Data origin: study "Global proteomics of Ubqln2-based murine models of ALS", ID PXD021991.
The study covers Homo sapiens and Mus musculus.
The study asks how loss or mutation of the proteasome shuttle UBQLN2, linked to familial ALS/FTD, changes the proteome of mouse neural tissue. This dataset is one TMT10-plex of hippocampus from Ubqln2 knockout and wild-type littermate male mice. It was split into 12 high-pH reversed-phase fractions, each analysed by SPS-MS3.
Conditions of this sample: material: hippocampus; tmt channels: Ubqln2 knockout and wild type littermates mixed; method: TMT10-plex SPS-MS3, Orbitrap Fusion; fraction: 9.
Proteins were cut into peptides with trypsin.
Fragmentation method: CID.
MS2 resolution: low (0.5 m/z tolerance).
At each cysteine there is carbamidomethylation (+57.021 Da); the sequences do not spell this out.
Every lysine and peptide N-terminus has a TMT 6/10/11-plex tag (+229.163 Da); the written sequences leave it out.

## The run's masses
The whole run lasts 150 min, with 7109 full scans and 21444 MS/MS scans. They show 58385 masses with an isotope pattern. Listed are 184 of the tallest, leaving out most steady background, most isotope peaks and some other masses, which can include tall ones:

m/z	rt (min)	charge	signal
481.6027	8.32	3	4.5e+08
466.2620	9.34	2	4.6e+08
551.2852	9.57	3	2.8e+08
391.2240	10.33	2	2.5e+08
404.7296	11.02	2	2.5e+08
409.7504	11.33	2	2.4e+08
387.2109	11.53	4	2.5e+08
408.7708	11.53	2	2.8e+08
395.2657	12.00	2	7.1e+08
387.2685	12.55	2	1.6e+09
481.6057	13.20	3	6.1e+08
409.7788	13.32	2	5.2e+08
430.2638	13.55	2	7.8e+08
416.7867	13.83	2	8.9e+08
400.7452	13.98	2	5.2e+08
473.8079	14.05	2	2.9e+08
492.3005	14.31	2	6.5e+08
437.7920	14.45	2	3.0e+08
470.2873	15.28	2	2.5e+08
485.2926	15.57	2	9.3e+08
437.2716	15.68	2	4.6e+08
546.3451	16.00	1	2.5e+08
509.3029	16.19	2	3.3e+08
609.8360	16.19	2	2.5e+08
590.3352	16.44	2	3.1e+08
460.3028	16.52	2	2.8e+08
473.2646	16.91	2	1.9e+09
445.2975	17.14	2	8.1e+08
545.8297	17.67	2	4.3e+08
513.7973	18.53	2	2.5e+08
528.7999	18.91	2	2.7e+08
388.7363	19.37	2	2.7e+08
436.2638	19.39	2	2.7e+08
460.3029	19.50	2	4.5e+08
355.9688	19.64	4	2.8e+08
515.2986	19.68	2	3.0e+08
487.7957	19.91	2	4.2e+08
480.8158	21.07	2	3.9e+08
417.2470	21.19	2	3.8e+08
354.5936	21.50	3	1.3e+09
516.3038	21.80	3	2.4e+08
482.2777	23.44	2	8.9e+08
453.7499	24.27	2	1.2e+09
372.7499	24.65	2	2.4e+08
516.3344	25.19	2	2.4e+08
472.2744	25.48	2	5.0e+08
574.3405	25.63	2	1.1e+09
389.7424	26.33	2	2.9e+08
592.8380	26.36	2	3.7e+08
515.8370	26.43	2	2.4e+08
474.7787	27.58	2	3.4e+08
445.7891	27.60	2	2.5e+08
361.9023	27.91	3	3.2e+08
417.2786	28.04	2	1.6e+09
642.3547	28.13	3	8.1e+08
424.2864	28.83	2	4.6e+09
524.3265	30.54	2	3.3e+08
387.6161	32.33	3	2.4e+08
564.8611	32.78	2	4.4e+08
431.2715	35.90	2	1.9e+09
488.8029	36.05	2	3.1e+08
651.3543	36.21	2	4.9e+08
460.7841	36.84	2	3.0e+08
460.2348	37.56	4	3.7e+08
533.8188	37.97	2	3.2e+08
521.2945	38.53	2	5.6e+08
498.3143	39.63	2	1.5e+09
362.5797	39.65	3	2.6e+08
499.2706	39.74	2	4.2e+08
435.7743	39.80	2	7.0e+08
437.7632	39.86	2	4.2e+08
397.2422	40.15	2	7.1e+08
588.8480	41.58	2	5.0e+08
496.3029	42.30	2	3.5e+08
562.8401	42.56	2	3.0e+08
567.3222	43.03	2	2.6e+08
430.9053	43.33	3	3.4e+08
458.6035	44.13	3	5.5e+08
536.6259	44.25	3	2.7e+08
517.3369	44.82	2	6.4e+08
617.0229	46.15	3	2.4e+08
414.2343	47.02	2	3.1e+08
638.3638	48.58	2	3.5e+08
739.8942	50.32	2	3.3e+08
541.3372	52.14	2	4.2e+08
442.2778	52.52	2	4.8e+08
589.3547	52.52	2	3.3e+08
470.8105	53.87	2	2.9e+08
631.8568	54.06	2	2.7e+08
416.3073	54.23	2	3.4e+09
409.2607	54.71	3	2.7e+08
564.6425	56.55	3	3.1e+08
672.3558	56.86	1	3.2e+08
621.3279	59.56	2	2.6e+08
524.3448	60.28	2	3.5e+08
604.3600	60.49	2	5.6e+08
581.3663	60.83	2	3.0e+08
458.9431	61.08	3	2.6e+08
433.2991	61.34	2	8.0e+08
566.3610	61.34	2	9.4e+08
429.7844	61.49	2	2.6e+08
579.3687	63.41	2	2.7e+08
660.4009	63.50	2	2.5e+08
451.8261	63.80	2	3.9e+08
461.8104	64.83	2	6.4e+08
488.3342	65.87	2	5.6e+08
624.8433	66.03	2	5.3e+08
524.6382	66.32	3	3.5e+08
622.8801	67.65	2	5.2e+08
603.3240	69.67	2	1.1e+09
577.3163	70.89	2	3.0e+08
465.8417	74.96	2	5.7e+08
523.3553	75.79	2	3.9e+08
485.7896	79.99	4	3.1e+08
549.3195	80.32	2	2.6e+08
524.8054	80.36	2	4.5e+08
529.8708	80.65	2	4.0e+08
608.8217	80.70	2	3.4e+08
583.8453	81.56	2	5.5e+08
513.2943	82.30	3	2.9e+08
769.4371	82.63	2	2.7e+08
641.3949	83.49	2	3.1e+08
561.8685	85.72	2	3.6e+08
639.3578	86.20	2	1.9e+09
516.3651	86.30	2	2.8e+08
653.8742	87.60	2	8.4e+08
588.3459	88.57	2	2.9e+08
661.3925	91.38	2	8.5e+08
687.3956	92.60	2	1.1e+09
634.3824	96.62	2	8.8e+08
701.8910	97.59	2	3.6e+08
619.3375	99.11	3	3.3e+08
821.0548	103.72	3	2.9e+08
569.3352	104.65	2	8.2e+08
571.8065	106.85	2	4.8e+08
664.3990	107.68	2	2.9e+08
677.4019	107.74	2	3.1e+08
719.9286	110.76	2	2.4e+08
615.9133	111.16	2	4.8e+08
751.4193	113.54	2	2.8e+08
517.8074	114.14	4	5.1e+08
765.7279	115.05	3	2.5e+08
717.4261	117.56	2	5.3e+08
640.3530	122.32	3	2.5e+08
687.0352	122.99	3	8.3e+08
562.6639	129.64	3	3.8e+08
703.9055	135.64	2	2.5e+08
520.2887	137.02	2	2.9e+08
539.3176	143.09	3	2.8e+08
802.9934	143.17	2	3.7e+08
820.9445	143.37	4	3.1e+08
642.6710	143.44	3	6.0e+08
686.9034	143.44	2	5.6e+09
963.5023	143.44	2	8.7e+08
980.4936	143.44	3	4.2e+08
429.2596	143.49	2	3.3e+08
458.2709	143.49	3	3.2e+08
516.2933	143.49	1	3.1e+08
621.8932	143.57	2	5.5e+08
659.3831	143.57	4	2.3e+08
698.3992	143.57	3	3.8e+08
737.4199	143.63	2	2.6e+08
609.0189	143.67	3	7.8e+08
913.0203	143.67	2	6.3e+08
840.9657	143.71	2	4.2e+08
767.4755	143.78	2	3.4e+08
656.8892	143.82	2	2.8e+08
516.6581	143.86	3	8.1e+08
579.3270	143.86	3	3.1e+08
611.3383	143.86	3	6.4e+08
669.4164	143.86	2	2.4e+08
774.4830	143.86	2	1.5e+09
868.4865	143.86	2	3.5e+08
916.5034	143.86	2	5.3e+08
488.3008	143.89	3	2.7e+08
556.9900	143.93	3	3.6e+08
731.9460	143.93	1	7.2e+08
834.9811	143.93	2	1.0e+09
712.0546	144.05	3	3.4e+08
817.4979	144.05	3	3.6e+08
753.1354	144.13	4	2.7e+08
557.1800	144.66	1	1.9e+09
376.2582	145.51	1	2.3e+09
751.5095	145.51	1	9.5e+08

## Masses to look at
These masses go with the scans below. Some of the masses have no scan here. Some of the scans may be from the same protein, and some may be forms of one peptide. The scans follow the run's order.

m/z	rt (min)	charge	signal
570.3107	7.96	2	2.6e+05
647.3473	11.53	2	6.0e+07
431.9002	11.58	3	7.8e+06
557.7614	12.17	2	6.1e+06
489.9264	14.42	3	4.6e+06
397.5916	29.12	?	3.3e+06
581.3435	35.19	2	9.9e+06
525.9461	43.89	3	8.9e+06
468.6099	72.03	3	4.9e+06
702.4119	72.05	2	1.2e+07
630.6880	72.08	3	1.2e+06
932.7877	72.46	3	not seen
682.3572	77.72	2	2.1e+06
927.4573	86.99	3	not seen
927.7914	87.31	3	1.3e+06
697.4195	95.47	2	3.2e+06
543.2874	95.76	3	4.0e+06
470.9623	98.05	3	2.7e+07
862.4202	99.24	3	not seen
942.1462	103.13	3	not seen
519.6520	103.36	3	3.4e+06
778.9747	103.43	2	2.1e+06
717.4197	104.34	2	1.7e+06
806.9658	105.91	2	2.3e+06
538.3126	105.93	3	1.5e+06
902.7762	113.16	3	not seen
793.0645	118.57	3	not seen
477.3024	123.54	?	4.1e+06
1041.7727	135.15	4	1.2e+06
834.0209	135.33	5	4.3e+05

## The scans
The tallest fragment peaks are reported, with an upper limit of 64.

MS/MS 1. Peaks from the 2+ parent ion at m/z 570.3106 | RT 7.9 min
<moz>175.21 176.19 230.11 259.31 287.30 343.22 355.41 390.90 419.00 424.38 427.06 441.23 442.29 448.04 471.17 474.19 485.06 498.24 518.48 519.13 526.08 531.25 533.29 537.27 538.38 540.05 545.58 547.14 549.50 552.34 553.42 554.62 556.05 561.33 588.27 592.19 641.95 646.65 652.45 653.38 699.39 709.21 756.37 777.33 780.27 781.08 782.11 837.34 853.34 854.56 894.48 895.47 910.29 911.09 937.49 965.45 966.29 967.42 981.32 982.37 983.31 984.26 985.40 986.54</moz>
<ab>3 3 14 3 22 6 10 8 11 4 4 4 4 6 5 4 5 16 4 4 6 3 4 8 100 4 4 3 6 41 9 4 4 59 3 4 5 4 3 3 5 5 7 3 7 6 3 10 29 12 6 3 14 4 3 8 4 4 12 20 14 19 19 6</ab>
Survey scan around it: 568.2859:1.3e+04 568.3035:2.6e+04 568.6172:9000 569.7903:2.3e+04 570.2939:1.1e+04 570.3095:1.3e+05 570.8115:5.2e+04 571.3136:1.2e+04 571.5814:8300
Possible sequences:
- GPGGPGGAGGAR, 0.99
Protein: Neurogranin (Nrgn, P60761)
Annotated peaks: 175.21 (y_1), 287.30 (b_1), 343.22 (y_4-NH3), 441.23 (b_3), 471.17 (y_6-NH3), 498.24 (b_4), 561.33 (parent-H2O²⁺), 652.45 (b_6), 699.39 (y_9), 756.37 (y_10), 837.34 (b_9), 853.34 (y_11), 894.48 (b_10), 895.47 (b_10 M+1), 937.49 (a_11), 965.45 (b_11), 966.29 (b_11 M+1)

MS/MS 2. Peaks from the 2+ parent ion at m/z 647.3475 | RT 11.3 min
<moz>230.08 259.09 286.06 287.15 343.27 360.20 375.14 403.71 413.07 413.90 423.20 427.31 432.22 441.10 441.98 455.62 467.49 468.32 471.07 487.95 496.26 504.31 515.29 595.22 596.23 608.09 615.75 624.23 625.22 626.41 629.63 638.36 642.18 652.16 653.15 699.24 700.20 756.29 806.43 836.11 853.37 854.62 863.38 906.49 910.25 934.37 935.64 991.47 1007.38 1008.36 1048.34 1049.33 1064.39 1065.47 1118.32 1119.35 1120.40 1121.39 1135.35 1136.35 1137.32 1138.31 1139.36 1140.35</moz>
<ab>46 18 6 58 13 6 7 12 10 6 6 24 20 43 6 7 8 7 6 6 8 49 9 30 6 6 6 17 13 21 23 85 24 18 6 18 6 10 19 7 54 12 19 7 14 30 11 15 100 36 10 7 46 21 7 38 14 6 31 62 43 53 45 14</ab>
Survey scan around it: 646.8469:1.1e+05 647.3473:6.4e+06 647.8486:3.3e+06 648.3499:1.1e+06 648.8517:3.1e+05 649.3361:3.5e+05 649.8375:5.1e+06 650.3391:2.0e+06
Against scan 1, this peptide measures about 154.07 Da heavier. Shared peaks include that scan's b_1, b_3, y_9, y_10 and y_11. Moved by the same mass: scan 1's b_4 to 652.16 (b_6 here), b_6 to 806.43 (b_8 here), b_9 to 991.47 (b_11 here), b_10 to 1048.34 (b_12 here), b_11 to 1119.35 (b_13 here).
Possible sequences:
- GPGPGGPGGAGGAR, 0.99
Protein: Neurogranin (Nrgn, P60761)
Annotated peaks: 259.09 (a_1), 286.06 (y_3-NH3), 287.15 (b_1), 360.20 (y_4), 413.07 (y_5-H2O or a_3), 423.20 (b_3-H2O), 427.31 (y_11²⁺), 441.10 (b_3), 441.98 (b_3 M+1), 455.62 (y_12²⁺), 471.07 (y_6-NH3), 504.31 (y_13²⁺), 595.22 (b_5), 596.23 (b_5 M+1), 624.23 (a_6), 638.36 (parent-H2O²⁺), 642.18 (y_8), 652.16 (b_6), 653.15 (b_6 M+1), 699.24 (y_9), 700.20 (y_9 M+1), 756.29 (y_10), 806.43 (b_8), 853.37 (y_11), 863.38 (b_9), 910.25 (y_12), 934.37 (b_10), 991.47 (b_11), 1007.38 (y_13), 1008.36 (y_13 M+1), 1048.34 (b_12), 1049.33 (b_12 M+1), 1119.35 (b_13), 1120.40 (b_13 M+1)

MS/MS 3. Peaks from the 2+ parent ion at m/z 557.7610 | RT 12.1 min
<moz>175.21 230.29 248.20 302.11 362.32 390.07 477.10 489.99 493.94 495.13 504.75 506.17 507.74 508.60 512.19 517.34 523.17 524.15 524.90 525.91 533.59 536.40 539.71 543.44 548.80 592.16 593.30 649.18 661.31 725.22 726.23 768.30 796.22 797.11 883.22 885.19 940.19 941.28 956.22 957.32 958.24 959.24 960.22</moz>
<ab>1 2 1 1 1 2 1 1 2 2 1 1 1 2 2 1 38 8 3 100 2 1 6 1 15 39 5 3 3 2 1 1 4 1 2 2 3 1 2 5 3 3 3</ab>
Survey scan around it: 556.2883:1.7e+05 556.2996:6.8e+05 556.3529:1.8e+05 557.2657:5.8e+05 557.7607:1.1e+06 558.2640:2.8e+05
Possible sequences:
- CSDGFSGR, 0.99
Protein: Kalirin (Kalrn, A2CG49)
Annotated peaks: 523.17 (y_5), 524.15 (y_5 M+1), 548.80 (parent-H2O²⁺), 592.16 (b_3), 593.30 (b_3 M+1), 649.18 (b_4), 725.22 (y_7), 726.23 (y_7 M+1), 796.22 (b_5), 797.11 (b_5 M+1), 883.22 (b_6), 940.19 (b_7), 941.28 (b_7 M+1)

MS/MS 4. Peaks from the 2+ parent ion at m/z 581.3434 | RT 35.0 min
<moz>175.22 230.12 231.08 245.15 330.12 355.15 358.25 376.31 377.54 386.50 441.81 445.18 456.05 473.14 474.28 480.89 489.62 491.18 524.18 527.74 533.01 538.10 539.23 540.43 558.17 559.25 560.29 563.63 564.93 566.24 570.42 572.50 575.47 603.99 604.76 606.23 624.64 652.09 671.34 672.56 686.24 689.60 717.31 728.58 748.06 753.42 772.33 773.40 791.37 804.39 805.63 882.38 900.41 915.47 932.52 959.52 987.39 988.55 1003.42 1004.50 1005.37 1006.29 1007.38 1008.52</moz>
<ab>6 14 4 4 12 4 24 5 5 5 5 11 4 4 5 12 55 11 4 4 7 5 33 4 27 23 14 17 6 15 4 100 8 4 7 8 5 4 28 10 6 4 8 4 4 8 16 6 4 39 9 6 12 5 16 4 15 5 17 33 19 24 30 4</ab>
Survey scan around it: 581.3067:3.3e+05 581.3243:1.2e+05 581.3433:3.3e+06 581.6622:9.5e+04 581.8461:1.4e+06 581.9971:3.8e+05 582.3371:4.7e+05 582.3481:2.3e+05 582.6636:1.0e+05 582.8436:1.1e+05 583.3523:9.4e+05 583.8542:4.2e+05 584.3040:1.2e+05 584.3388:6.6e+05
Possible sequences:
- QSLLTQSR, 0.99
Protein: Protein TANC1 (Tanc1, Q0VGY8)
Annotated peaks: 330.12 (a_1), 358.25 (b_1), 445.18 (b_2), 473.14 (y_4-H2O), 491.18 (y_4), 558.17 (b_3), 572.50 (parent-H2O²⁺), 671.34 (b_4), 717.31 (y_6), 772.33 (b_5), 773.40 (b_5 M+1), 804.39 (y_7), 882.38 (b_6-H2O), 900.41 (b_6), 959.52 (a_7), 987.39 (b_7), 988.55 (b_7 M+1)

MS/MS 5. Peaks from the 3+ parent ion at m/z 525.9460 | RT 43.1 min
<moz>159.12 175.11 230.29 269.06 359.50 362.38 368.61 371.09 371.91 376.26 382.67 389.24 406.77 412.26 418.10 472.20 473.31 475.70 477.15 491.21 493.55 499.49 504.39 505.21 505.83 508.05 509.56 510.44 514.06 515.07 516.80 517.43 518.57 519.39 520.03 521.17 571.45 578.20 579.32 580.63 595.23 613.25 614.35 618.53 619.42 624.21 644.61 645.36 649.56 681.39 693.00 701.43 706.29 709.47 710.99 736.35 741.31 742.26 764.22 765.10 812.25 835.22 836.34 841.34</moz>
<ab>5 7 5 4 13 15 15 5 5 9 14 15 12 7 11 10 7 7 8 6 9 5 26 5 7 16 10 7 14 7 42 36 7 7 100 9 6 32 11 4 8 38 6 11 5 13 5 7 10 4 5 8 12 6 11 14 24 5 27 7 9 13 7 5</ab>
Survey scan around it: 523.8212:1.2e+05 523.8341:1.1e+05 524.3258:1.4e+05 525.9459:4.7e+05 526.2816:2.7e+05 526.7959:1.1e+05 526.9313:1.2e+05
Possible sequences:
- QGYWAQSHTLR, 0.99
Protein: TBC1 domain family member 24 (Tbc1d24, Q3UUG6)
Annotated peaks: 159.12 (Imm-W), 175.11 (y_1), 389.24 (y_3), 406.77 (y_7²⁺), 418.10 (b_5²⁺), 516.80 (b_7-H2O²⁺), 520.03 (parent-H2O³⁺), 578.20 (b_3), 579.32 (b_3 M+1), 613.25 (y_5), 614.35 (y_5 M+1), 701.43 (b_10²⁺), 736.35 (a_4), 741.31 (y_6), 742.26 (y_6 M+1), 764.22 (b_4), 765.10 (b_4 M+1), 812.25 (y_7), 835.22 (b_5), 836.34 (b_5 M+1)

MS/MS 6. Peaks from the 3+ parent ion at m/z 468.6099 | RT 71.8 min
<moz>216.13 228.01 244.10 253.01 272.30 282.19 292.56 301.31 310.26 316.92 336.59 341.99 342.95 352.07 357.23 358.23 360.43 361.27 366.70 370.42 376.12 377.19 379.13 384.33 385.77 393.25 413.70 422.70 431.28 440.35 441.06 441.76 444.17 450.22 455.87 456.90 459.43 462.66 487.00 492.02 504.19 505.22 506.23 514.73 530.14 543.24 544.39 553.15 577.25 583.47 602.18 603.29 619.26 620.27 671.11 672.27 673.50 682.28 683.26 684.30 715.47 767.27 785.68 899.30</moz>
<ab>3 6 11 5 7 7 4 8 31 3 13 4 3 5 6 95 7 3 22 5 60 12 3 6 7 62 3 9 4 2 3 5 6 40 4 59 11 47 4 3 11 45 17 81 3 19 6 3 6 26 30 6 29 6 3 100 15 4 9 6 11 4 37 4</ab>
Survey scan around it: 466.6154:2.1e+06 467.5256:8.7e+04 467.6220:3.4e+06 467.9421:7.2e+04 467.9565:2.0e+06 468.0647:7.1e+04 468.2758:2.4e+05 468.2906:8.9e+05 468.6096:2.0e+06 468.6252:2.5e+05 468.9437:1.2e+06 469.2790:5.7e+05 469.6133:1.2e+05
Possible sequences:
- DVVEINEK, 0.99
Protein: Ubiquitin carboxyl-terminal hydrolase CYLD (Cyld, Q80TQ2)
Annotated peaks: 310.26 (y_3²⁺), 336.59 (b_4²⁺), 358.23 (y_1-H2O), 366.70 (y_4²⁺), 376.12 (y_1), 377.19 (y_1 M+1), 393.25 (b_5²⁺), 422.70 (y_5-NH3²⁺ or y_5-H2O²⁺), 431.28 (y_5²⁺), 444.17 (b_2), 450.22 (b_6²⁺), 462.66 (parent-H2O³⁺), 505.22 (y_2), 506.23 (y_2 M+1), 514.73 (b_7²⁺), 543.24 (b_3), 544.39 (b_3 M+1), 602.18 (y_3-NH3), 603.29 (y_3-NH3 M+1), 619.26 (y_3), 620.27 (y_3 M+1), 672.27 (b_4)

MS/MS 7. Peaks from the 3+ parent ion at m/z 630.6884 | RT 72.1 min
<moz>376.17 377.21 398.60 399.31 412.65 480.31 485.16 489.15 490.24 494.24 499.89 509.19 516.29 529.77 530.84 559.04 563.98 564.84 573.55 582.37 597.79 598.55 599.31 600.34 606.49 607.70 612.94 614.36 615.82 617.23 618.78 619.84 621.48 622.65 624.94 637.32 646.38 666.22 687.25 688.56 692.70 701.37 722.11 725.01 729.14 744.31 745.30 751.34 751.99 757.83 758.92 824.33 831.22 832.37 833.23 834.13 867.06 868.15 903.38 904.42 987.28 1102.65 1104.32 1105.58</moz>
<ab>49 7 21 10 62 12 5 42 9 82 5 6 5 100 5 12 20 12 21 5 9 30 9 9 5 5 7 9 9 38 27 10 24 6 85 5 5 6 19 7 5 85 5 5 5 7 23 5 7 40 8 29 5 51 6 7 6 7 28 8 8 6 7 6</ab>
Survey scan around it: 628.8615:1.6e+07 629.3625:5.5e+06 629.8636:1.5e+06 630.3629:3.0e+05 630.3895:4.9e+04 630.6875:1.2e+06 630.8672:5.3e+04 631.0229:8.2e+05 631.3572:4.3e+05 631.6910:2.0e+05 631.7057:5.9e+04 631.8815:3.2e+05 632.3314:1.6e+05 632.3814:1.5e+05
Possible sequences:
- LSEAGHYASQQIK, 0.99
Protein: Kalirin (Kalrn, A2CG49)
Annotated peaks: 376.17 (y_1), 377.21 (y_1 M+1), 412.65 (b_6²⁺), 489.15 (y_2), 490.24 (y_2 M+1), 494.24 (b_7²⁺), 529.77 (b_8²⁺), 559.04 (b_3), 573.55 (b_9²⁺), 600.34 (y_3-NH3), 617.23 (y_3), 637.32 (b_10²⁺), 666.22 (y_10²⁺), 687.25 (b_5), 701.37 (b_11²⁺), 745.30 (y_4), 757.83 (b_12²⁺), 824.33 (b_6), 832.37 (y_5), 833.23 (y_5 M+1), 903.38 (y_6), 904.42 (y_6 M+1), 987.28 (b_7)

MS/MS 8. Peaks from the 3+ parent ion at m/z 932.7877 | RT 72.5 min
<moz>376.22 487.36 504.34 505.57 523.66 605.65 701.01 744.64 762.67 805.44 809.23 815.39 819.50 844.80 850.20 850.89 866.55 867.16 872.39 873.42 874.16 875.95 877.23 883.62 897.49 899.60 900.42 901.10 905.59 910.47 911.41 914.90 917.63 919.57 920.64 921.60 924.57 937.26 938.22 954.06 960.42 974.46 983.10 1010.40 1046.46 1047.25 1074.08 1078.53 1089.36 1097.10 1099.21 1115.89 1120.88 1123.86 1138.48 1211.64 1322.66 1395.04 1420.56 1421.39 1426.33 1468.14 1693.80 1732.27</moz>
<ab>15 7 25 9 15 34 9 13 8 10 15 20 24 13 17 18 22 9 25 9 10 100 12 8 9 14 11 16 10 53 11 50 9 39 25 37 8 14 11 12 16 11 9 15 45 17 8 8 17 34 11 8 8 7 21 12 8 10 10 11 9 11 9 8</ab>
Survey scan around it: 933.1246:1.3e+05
Possible sequences:
- M(+15.99)NCGTQCPNSQNLSSGPLTQK, 0.99
Protein: Brain and acute leukemia cytoplasmic protein (Baalc, Q8VHV1)
Annotated peaks: 376.22 (y_1), 487.36 (y_2-NH3), 504.34 (y_2), 523.66 (y_8²⁺), 762.67 (b_11²⁺), 809.23 (b_5), 815.39 (y_5), 819.50 (b_12²⁺), 850.89 (y_14²⁺), 872.39 (y_6), 873.42 (y_6 M+1), 875.95 (b_13²⁺), 910.47 (b_14-H2O²⁺), 919.57 (b_14²⁺), 921.60 (y_15-H2O²⁺), 937.26 (b_6), 1046.46 (y_8)

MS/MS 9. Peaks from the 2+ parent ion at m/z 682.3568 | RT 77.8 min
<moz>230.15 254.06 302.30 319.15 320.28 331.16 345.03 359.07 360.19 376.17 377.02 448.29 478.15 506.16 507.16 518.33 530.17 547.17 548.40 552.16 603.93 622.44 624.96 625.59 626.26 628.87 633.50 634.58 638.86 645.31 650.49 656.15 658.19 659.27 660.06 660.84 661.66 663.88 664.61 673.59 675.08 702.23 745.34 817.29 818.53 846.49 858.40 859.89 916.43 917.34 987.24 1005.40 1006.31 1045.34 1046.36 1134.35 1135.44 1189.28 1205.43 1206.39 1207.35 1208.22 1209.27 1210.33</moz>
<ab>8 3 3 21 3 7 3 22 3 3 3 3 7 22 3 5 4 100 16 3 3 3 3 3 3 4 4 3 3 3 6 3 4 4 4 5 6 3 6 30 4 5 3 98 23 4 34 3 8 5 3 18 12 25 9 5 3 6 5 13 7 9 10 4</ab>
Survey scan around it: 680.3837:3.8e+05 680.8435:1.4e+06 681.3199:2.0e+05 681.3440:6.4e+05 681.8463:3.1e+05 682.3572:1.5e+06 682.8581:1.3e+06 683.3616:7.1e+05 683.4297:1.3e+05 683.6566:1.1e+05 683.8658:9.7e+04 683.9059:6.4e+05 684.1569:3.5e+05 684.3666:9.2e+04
Possible sequences:
- EFPVDVEGSR, 0.99
Protein: Kalirin (Kalrn, A2CG49)
Annotated peaks: 319.15 (y_3), 331.16 (a_1), 359.07 (b_1), 360.19 (b_1 M+1), 478.15 (a_2), 506.16 (b_2), 507.16 (b_2 M+1), 530.17 (y_5-NH3), 547.17 (y_5), 702.23 (b_4), 817.29 (b_5), 858.40 (y_8), 916.43 (b_6), 917.34 (b_6 M+1), 1005.40 (y_9), 1006.31 (y_9 M+1), 1045.34 (b_7), 1046.36 (b_7 M+1)

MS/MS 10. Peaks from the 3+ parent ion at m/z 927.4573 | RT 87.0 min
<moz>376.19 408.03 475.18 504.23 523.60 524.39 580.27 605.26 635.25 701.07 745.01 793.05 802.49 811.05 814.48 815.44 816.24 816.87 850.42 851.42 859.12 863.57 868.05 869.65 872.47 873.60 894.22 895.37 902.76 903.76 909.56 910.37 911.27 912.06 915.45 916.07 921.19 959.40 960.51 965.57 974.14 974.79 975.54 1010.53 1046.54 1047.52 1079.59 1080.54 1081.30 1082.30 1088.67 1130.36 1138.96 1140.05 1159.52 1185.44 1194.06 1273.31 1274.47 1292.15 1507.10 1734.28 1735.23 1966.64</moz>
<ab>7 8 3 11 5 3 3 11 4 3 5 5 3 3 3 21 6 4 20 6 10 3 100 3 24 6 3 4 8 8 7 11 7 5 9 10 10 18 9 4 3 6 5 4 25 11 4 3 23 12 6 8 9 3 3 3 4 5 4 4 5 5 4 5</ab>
Compared with scan 8, the neutral mass is about 15.99 Da lighter. Recurring here: that scan's y_1, y_2, y_5, y_6, y_8 and y_14²⁺. Moved by the same mass, divided by the ion's charge: that scan's b_13²⁺ to 868.05.
Possible sequences:
- MNCGTQCPNSQNLSSGPLTQK, 0.99
Protein: Brain and acute leukemia cytoplasmic protein (Baalc, Q8VHV1)
Annotated peaks: 376.19 (y_1), 475.18 (b_2), 504.23 (y_2), 580.27 (y_9²⁺), 605.26 (y_3), 635.25 (b_3), 745.01 (y_12²⁺), 815.44 (y_5), 850.42 (y_14²⁺), 859.12 (b_13-H2O²⁺), 868.05 (b_13²⁺), 872.47 (y_6), 873.60 (y_6 M+1), 902.76 (b_14-H2O²⁺ or b_14-NH3²⁺), 959.40 (y_7), 960.51 (y_7 M+1), 1046.54 (y_8), 1047.52 (y_8 M+1), 1079.59 (b_18-H2O²⁺), 1081.30 (b_7), 1082.30 (b_7 M+1), 1138.96 (b_19²⁺), 1159.52 (y_9), 1194.06 (b_20-H2O²⁺)

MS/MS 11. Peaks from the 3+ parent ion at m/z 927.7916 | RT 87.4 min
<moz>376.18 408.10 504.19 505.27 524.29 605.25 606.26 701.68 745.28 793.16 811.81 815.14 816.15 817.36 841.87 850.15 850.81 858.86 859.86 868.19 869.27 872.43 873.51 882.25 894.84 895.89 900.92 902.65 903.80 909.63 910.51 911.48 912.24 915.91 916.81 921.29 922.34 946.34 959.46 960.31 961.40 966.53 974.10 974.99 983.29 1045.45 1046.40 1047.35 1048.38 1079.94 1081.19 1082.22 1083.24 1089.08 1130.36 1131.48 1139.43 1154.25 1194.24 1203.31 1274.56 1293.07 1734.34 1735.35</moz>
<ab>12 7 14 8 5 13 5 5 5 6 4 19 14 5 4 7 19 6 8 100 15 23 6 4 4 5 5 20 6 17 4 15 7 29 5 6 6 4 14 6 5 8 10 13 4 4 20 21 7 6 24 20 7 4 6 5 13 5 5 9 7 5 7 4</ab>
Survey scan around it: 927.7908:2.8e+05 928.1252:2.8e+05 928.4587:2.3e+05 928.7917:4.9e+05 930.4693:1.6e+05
Possible sequences:
- MNCGTQCPNSQNLSSGPLTQK at M+1, 0.85
- MNCGTQCPNSQN(+0.98)LSSGPLTQK, 0.05
A deamidated peptide is hard to tell from a heavier isotope of the unmodified one.
Protein: Brain and acute leukemia cytoplasmic protein (Baalc, Q8VHV1)
Annotated peaks (best match): 376.18 (y_1), 408.10 (y_5²⁺), 504.19 (y_2), 605.25 (y_3), 606.26 (y_3 M+1), 793.16 (b_5), 850.81 (y_14²⁺), 858.86 (b_13-H2O²⁺), 868.19 (b_13²⁺), 872.43 (y_6), 873.51 (y_6 M+1), 911.48 (b_14²⁺), 921.29 (b_6), 959.46 (y_7), 960.31 (y_7 M+1), 983.29 (b_16²⁺), 1045.45 (y_17²⁺), 1046.40 (y_8), 1081.19 (b_7), 1082.22 (b_7 M+1), 1139.43 (b_19²⁺), 1203.31 (b_20²⁺)

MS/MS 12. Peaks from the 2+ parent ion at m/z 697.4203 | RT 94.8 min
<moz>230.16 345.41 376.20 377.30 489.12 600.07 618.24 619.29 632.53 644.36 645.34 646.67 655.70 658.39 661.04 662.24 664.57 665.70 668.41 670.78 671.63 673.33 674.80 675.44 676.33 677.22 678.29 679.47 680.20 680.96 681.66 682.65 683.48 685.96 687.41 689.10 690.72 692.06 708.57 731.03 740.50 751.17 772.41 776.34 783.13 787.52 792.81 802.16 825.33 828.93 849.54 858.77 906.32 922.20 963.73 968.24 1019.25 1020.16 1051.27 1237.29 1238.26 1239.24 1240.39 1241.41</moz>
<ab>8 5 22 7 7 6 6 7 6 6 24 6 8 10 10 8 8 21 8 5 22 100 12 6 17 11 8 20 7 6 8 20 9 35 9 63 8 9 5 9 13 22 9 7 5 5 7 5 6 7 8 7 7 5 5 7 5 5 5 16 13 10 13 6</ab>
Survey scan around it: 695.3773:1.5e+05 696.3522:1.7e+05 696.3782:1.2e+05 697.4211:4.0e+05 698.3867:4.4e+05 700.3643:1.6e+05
Possible sequences:
- DSSVSSLLK, 0.55
Protein: Ubiquitin thioesterase OTUB2 (Otub2, Q9CQX0), if the peptide is right
Annotated peaks: 376.20 (y_1), 377.30 (y_1 M+1), 618.24 (b_4), 687.41 (b_5-H2O)

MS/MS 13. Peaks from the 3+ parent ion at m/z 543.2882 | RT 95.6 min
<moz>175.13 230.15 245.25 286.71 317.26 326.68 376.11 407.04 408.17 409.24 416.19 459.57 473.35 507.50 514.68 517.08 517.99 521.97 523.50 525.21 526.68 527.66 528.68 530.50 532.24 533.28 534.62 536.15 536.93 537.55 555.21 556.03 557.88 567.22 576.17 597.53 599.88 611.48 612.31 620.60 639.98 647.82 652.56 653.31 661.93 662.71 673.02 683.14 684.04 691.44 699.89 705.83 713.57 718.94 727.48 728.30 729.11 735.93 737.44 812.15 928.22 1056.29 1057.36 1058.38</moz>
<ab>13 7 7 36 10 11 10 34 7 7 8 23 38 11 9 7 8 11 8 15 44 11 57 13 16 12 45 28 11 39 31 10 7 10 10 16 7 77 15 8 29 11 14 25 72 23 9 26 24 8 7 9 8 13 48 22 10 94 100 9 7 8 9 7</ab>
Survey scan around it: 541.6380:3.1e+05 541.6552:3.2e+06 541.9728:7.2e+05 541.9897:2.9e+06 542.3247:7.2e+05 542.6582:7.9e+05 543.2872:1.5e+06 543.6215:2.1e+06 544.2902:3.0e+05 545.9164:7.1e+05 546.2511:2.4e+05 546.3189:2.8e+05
Possible sequences:
- SVRPFEFETMR, 0.99
Protein: Matrilin-4 (Matn4, O89029)
Annotated peaks: 175.13 (y_1), 286.71 (b_3²⁺), 317.26 (b_1), 407.04 (y_3), 408.17 (y_3 M+1), 409.24 (b_5²⁺), 416.19 (b_2), 473.35 (b_6²⁺), 517.99 (y_4-H2O), 528.68 (y_8²⁺), 536.15 (y_4), 537.55 (parent-H2O³⁺), 555.21 (b_3-NH3), 556.03 (b_3-NH3 M+1), 611.48 (b_8²⁺), 661.93 (b_9²⁺), 683.14 (y_5), 727.48 (b_10²⁺), 812.15 (y_6), 1056.29 (y_8)

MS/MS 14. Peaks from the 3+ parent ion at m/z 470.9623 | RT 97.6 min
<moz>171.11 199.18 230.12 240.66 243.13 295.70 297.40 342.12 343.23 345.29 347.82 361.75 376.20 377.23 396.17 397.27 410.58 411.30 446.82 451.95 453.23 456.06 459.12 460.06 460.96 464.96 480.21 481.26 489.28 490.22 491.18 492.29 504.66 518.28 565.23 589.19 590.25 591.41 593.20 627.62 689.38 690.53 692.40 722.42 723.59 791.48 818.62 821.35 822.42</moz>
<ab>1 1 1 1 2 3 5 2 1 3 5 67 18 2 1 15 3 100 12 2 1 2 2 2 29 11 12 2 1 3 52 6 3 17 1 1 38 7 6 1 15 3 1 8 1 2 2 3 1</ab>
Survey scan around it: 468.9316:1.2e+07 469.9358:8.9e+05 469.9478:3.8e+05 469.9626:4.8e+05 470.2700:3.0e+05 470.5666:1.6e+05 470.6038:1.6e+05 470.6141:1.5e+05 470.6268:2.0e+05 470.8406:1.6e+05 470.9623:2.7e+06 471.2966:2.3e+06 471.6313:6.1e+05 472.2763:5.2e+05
Possible sequences:
- IHIEVVDK, 0.50
- IHLEVVDK, 0.50
Leucine and isoleucine cannot be told apart here.
Protein: Sodium channel regulatory subunit beta-1 (Scn1b, P97952)
Annotated peaks (best match): 295.70 (y_3²⁺), 345.29 (y_4²⁺), 361.75 (b_4²⁺), 376.20 (y_1), 377.23 (y_1 M+1), 411.30 (b_5²⁺), 460.96 (b_6²⁺), 464.96 (parent-H2O³⁺), 480.21 (b_2), 481.26 (b_2 M+1), 491.18 (y_2), 492.29 (y_2 M+1), 518.28 (b_7²⁺), 590.25 (y_3), 591.41 (y_3 M+1), 593.20 (b_3), 689.38 (y_4), 690.53 (y_4 M+1), 722.42 (b_4), 723.59 (b_4 M+1), 821.35 (b_5), 822.42 (b_5 M+1)

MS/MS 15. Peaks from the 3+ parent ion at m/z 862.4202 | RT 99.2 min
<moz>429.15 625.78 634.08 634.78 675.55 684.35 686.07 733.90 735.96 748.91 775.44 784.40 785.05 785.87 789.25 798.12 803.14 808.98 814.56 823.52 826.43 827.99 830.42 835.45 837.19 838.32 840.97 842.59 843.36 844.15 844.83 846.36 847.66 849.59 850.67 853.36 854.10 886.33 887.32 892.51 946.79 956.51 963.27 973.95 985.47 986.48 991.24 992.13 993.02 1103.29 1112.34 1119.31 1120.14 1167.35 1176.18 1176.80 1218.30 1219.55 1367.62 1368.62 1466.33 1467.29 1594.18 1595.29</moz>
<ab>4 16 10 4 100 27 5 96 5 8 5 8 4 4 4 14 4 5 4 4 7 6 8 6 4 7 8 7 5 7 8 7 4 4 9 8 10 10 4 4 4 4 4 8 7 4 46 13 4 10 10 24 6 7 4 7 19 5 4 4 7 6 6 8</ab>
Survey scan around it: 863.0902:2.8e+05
Possible sequences:
- QLSSSQGSYTVVQPTDDSLEQS, 0.60
Protein: FERM domain-containing protein 8 (Frmd8, Q3UFK8), if the peptide is right
Annotated peaks: 675.55 (b_11-H2O²⁺), 684.35 (b_11²⁺), 733.90 (b_12²⁺), 798.12 (b_13²⁺), 846.36 (b_14²⁺), 991.24 (y_9), 992.13 (y_9 M+1), 1112.34 (b_19²⁺), 1119.31 (y_10), 1120.14 (y_10 M+1), 1167.35 (b_9), 1218.30 (y_11), 1367.62 (b_11), 1368.62 (b_11 M+1)

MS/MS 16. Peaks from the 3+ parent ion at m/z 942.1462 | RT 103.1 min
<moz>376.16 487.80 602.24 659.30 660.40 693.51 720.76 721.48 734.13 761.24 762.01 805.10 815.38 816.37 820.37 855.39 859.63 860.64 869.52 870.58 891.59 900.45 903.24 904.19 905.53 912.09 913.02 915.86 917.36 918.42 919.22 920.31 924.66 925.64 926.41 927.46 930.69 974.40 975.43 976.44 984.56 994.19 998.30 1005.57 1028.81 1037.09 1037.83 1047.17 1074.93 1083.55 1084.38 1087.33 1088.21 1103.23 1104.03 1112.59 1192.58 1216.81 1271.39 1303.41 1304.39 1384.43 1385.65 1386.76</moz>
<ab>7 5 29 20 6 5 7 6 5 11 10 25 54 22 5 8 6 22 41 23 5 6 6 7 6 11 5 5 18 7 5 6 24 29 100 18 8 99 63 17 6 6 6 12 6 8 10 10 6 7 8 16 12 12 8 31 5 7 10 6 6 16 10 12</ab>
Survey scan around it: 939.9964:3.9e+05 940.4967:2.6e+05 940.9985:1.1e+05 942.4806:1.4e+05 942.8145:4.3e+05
Possible sequences:
- EAGGN(+0.98)GVPGSSQLHSELPGSMPEK, 0.95
Protein: Reticulon-3 (Rtn3, Q9ES97)
Annotated peaks: 376.16 (y_1), 487.80 (y_7²⁺), 602.24 (y_3), 659.30 (b_5), 660.40 (b_5 M+1), 720.76 (y_11²⁺), 761.24 (b_14²⁺ or y_20³⁺), 805.10 (b_15²⁺), 815.38 (b_7), 816.37 (b_7 M+1), 820.37 (y_5), 869.52 (b_16²⁺), 917.36 (b_17-NH3²⁺ or b_17-H2O²⁺), 926.41 (b_17²⁺), 974.40 (y_7), 975.43 (y_7 M+1), 1005.57 (y_17²⁺), 1083.55 (y_19²⁺), 1087.33 (y_8), 1088.21 (y_8 M+1), 1271.39 (b_12), 1303.41 (y_10), 1304.39 (y_10 M+1), 1384.43 (b_13)

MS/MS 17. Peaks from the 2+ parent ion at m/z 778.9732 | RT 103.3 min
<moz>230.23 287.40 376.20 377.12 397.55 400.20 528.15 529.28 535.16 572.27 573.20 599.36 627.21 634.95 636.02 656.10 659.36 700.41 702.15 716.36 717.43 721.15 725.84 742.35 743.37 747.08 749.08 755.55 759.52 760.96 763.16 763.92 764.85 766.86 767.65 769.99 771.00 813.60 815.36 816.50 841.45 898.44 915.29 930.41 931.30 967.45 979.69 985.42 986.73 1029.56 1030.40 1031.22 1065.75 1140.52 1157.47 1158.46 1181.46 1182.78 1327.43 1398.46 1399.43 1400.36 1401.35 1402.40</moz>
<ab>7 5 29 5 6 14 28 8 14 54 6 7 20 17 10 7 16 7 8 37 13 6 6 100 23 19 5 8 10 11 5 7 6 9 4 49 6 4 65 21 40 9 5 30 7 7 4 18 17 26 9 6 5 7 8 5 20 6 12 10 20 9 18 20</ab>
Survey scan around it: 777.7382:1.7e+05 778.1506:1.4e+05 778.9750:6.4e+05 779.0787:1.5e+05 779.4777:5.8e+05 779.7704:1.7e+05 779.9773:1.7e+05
Possible sequences:
- GLQVDVGSPVK, 0.99
Protein: Ubiquitin carboxyl-terminal hydrolase CYLD (Cyld, Q80TQ2)
Annotated peaks: 376.20 (y_1), 377.12 (y_1 M+1), 400.20 (b_2), 528.15 (b_3), 529.28 (b_3 M+1), 572.27 (y_3), 573.20 (y_3 M+1), 599.36 (a_4), 627.21 (b_4), 659.36 (y_4), 716.36 (y_5), 717.43 (y_5 M+1), 742.35 (b_5), 743.37 (b_5 M+1), 769.99 (parent-H2O²⁺), 815.36 (y_6), 816.50 (y_6 M+1), 841.45 (b_6), 898.44 (b_7), 930.41 (y_7), 931.30 (y_7 M+1), 967.45 (b_8-H2O), 985.42 (b_8), 1029.56 (y_8), 1030.40 (y_8 M+1), 1140.52 (y_9-NH3), 1157.47 (y_9), 1158.46 (y_9 M+1), 1181.46 (b_10)

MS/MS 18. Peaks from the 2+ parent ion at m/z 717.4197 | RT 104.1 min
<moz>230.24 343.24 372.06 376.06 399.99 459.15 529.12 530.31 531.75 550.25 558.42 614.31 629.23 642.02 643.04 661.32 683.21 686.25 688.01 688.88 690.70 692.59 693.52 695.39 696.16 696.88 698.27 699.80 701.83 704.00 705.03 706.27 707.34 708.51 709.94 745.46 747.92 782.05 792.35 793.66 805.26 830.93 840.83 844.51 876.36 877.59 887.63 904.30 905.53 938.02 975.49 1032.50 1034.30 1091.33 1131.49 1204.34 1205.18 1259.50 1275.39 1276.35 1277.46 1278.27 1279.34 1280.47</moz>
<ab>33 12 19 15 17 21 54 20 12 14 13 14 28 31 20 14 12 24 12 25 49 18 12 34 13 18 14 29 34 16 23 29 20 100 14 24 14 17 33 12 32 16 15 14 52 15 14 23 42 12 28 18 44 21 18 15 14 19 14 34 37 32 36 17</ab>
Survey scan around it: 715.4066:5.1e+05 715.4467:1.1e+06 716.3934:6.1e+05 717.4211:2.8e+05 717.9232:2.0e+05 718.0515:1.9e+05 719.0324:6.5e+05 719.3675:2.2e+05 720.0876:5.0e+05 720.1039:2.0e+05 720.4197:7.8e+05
Possible sequences:
- GIEIYAVGVQR, 0.99
Protein: Matrilin-4 (Matn4, O89029)
Annotated peaks: 372.06 (a_2), 399.99 (b_2), 459.15 (y_4), 529.12 (b_3), 530.31 (b_3 M+1), 558.42 (y_5), 614.31 (a_4), 629.23 (y_6), 642.02 (b_4), 708.51 (parent-H2O²⁺), 792.35 (y_7), 805.26 (b_5), 876.36 (b_6), 905.53 (y_8), 975.49 (b_7), 1032.50 (b_8), 1034.30 (y_9), 1131.49 (b_9), 1259.50 (b_10)

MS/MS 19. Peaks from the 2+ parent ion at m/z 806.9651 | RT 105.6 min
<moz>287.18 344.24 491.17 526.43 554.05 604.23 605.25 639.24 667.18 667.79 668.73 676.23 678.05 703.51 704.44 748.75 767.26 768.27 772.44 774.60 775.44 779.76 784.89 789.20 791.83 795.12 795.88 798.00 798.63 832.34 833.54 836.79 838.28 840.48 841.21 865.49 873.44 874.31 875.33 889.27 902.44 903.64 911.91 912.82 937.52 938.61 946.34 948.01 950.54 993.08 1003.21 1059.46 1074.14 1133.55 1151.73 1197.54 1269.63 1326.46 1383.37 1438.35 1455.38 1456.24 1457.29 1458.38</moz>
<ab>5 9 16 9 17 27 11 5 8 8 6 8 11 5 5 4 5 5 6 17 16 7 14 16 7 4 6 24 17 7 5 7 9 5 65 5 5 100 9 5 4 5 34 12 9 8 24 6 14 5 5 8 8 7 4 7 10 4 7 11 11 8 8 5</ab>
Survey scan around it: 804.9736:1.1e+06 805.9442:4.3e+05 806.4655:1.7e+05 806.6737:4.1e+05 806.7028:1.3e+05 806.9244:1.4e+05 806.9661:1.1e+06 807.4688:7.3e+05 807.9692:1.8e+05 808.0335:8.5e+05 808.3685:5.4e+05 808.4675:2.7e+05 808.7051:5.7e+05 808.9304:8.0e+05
Possible sequences:
- GGPILGNVTISAER, 0.99
Protein: Mitotic-spindle organizing protein 2 (Mzt2, Q9CQ25)
Annotated peaks: 287.18 (b_1), 344.24 (b_2), 526.43 (a_4), 554.05 (b_4), 639.24 (a_5), 667.18 (b_5), 676.23 (y_6), 798.00 (parent-H2O²⁺), 838.28 (b_7), 889.27 (y_8), 937.52 (b_8), 946.34 (y_9), 1059.46 (y_10), 1133.55 (b_10-H2O), 1151.73 (b_10), 1269.63 (y_12)

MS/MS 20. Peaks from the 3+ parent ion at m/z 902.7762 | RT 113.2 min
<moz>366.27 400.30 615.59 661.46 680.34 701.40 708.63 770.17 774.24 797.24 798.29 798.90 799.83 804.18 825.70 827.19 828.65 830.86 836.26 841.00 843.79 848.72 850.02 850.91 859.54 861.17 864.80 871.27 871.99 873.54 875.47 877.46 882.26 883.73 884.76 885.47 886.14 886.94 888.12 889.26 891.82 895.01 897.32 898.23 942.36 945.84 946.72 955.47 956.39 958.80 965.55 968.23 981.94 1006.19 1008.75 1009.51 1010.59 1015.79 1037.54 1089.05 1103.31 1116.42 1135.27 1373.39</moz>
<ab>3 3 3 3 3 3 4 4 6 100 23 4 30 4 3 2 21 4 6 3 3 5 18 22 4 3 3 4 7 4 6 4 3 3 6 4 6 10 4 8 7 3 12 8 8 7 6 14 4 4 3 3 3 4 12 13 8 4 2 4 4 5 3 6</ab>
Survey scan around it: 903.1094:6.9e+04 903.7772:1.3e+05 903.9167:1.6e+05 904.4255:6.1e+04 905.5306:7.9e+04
Possible sequences:
- GWGEDEPDEESHTPLPPPMK, 0.90
Protein: Kalirin (Kalrn, A2CG49)
Annotated peaks: 701.40 (y_4), 774.24 (b_5), 799.83 (b_12²⁺), 850.02 (b_13²⁺), 1008.75 (y_7), 1089.05 (y_17²⁺), 1373.39 (b_10)

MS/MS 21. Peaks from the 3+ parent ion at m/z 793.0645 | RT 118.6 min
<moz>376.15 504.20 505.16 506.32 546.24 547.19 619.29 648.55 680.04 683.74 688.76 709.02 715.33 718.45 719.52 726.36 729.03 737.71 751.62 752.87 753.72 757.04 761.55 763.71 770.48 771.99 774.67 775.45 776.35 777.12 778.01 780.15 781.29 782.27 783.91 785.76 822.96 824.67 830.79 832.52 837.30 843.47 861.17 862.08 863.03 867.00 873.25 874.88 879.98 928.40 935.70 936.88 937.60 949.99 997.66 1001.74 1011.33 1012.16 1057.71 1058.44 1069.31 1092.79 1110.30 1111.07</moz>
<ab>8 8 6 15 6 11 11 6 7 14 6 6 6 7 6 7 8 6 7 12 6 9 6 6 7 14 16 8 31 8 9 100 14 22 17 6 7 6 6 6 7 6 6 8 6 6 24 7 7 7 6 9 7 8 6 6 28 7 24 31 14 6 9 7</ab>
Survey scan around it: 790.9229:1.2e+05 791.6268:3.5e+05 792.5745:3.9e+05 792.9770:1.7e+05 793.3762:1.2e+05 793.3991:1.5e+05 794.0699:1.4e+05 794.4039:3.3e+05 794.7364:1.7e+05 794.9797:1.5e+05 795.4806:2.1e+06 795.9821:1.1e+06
Possible sequences:
- GQPGDQQAPAEPVPFHTQPF, 0.80
Protein: Aminopeptidase B (Rnpep, Q8VCT3), if the peptide is right
Annotated peaks: 506.32 (b_8²⁺), 683.74 (y_12²⁺), 752.87 (b_13²⁺), 776.35 (y_6), 873.25 (y_7), 874.88 (b_15²⁺), 1011.33 (b_8), 1012.16 (b_8 M+1), 1058.44 (b_18²⁺), 1069.31 (y_9)

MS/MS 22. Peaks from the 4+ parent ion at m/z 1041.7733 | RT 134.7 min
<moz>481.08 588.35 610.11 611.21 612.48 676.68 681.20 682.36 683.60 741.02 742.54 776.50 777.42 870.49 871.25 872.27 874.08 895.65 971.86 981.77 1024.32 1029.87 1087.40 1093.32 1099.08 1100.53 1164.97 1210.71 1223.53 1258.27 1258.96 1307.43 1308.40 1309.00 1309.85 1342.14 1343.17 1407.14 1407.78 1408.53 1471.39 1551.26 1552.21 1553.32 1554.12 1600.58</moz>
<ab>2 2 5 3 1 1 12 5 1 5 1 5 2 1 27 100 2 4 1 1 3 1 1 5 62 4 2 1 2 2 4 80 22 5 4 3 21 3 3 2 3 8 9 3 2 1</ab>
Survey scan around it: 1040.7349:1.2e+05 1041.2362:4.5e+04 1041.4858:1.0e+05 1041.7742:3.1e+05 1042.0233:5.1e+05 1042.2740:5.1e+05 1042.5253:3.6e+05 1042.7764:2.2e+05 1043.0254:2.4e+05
Possible sequences:
- EQTSPVPPSAQEAPPPLESPRPPGPPATSGCDLAGTWR, 0.90
Protein: Serine/threonine-protein kinase DCLK2 (Dclk2, Q6PGN3)
Annotated peaks: 588.35 (b_3), 741.02 (b_12²⁺), 776.50 (b_13²⁺), 871.25 (b_6), 872.27 (y_25³⁺), 895.65 (y_26³⁺), 1258.96 (y_24²⁺), 1307.43 (y_25²⁺), 1407.14 (y_27²⁺)

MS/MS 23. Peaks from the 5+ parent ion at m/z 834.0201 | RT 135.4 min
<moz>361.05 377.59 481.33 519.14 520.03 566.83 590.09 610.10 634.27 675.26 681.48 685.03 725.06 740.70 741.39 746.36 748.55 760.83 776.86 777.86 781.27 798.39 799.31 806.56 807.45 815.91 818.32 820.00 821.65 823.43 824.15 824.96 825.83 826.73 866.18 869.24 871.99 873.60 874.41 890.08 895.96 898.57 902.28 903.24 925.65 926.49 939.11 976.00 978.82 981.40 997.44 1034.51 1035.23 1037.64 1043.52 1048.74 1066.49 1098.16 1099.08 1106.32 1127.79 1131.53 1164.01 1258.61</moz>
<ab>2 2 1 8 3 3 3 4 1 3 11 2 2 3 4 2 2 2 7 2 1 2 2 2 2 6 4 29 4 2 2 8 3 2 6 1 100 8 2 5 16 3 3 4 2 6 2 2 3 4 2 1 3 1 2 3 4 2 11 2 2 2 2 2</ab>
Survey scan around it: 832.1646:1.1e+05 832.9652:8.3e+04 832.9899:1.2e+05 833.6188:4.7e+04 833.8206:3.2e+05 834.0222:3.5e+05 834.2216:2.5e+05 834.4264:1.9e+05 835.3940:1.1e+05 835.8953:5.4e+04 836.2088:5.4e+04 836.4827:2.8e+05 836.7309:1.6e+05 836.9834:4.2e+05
Possible sequences:
- EQTSPVPPSAQEAPPPLESPRPPGPPATSGCDLAGTWR at M+2, 0.85
Protein: Serine/threonine-protein kinase DCLK2 (Dclk2, Q6PGN3)
Annotated peaks: 519.14 (y_4), 520.03 (y_4 M+1), 590.09 (y_5), 675.26 (b_4), 818.32 (y_7), 871.99 (y_25³⁺), 873.60 (b_15²⁺)

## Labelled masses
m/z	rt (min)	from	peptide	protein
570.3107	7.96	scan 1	GPGGPGGAGGAR	Nrgn
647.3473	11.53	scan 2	GPGPGGPGGAGGAR	Nrgn
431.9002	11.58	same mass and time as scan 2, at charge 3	GPGPGGPGGAGGAR	Nrgn
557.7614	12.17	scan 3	CSDGFSGR	Kalrn
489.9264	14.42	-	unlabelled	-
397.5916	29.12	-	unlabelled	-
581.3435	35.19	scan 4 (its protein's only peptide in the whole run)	QSLLTQSR	Tanc1 (rests on one peptide)
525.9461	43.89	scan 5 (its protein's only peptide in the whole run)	QGYWAQSHTLR	Tbc1d24 (rests on one peptide)
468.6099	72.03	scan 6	DVVEINEK	Cyld
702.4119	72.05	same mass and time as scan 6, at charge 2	DVVEINEK	Cyld
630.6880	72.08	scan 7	LSEAGHYASQQIK	Kalrn
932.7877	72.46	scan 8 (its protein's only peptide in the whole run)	M(+15.99)NCGTQCPNSQNLSSGPLTQK	Baalc (rests on one peptide)
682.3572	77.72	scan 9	EFPVDVEGSR	Kalrn
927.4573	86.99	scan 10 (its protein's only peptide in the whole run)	MNCGTQCPNSQNLSSGPLTQK	Baalc (rests on one peptide)
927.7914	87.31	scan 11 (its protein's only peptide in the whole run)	MNCGTQCPNSQNLSSGPLTQK at M+1	Baalc (rests on one peptide)
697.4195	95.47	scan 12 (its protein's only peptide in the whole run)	DSSVSSLLK (uncertain)	Otub2, if the peptide is right (rests on one peptide)
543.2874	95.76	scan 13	SVRPFEFETMR	Matn4
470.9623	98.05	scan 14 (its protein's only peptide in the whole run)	IHIEVVDK (I or L uncertain)	Scn1b (rests on one peptide)
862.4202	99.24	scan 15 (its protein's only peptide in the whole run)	QLSSSQGSYTVVQPTDDSLEQS (uncertain)	Frmd8, if the peptide is right (rests on one peptide)
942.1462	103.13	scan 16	EAGGN(+0.98)GVPGSSQLHSELPGSMPEK	Rtn3
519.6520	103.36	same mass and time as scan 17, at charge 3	GLQVDVGSPVK	Cyld
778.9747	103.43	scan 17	GLQVDVGSPVK	Cyld
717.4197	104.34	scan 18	GIEIYAVGVQR	Matn4
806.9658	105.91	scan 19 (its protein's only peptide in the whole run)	GGPILGNVTISAER	Mzt2 (rests on one peptide)
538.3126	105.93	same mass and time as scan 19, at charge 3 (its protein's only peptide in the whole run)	GGPILGNVTISAER	Mzt2 (rests on one peptide)
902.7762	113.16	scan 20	GWGEDEPDEESHTPLPPPMK	Kalrn
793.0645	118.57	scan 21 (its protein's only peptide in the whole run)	GQPGDQQAPAEPVPFHTQPF (uncertain)	Rnpep, if the peptide is right (rests on one peptide)
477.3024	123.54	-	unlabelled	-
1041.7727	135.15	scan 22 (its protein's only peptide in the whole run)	EQTSPVPPSAQEAPPPLESPRPPGPPATSGCDLAGTWR	Dclk2 (rests on one peptide)
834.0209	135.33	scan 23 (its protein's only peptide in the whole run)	EQTSPVPPSAQEAPPPLESPRPPGPPATSGCDLAGTWR at M+2	Dclk2 (rests on one peptide)

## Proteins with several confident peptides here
- Scans 1 and 2: 2 peptides of Neurogranin (Nrgn, P60761). These scans cover residues 55-68 of its 78 residues.
- Scans 3, 7, 9 and 20: 4 peptides of Kalirin (Kalrn, A2CG49). These scans cover residues 197-206, 240-247, 360-372 and 1797-1816 of its 2964 residues.
- Scans 6 and 17: 2 peptides of Ubiquitin carboxyl-terminal hydrolase CYLD (Cyld, Q80TQ2). These scans cover residues 88-95 and 122-132 of its 952 residues.
- Scans 13 and 18: 2 peptides of Matrilin-4 (Matn4, O89029). These scans cover residues 46-56 and 167-177 of its 624 residues.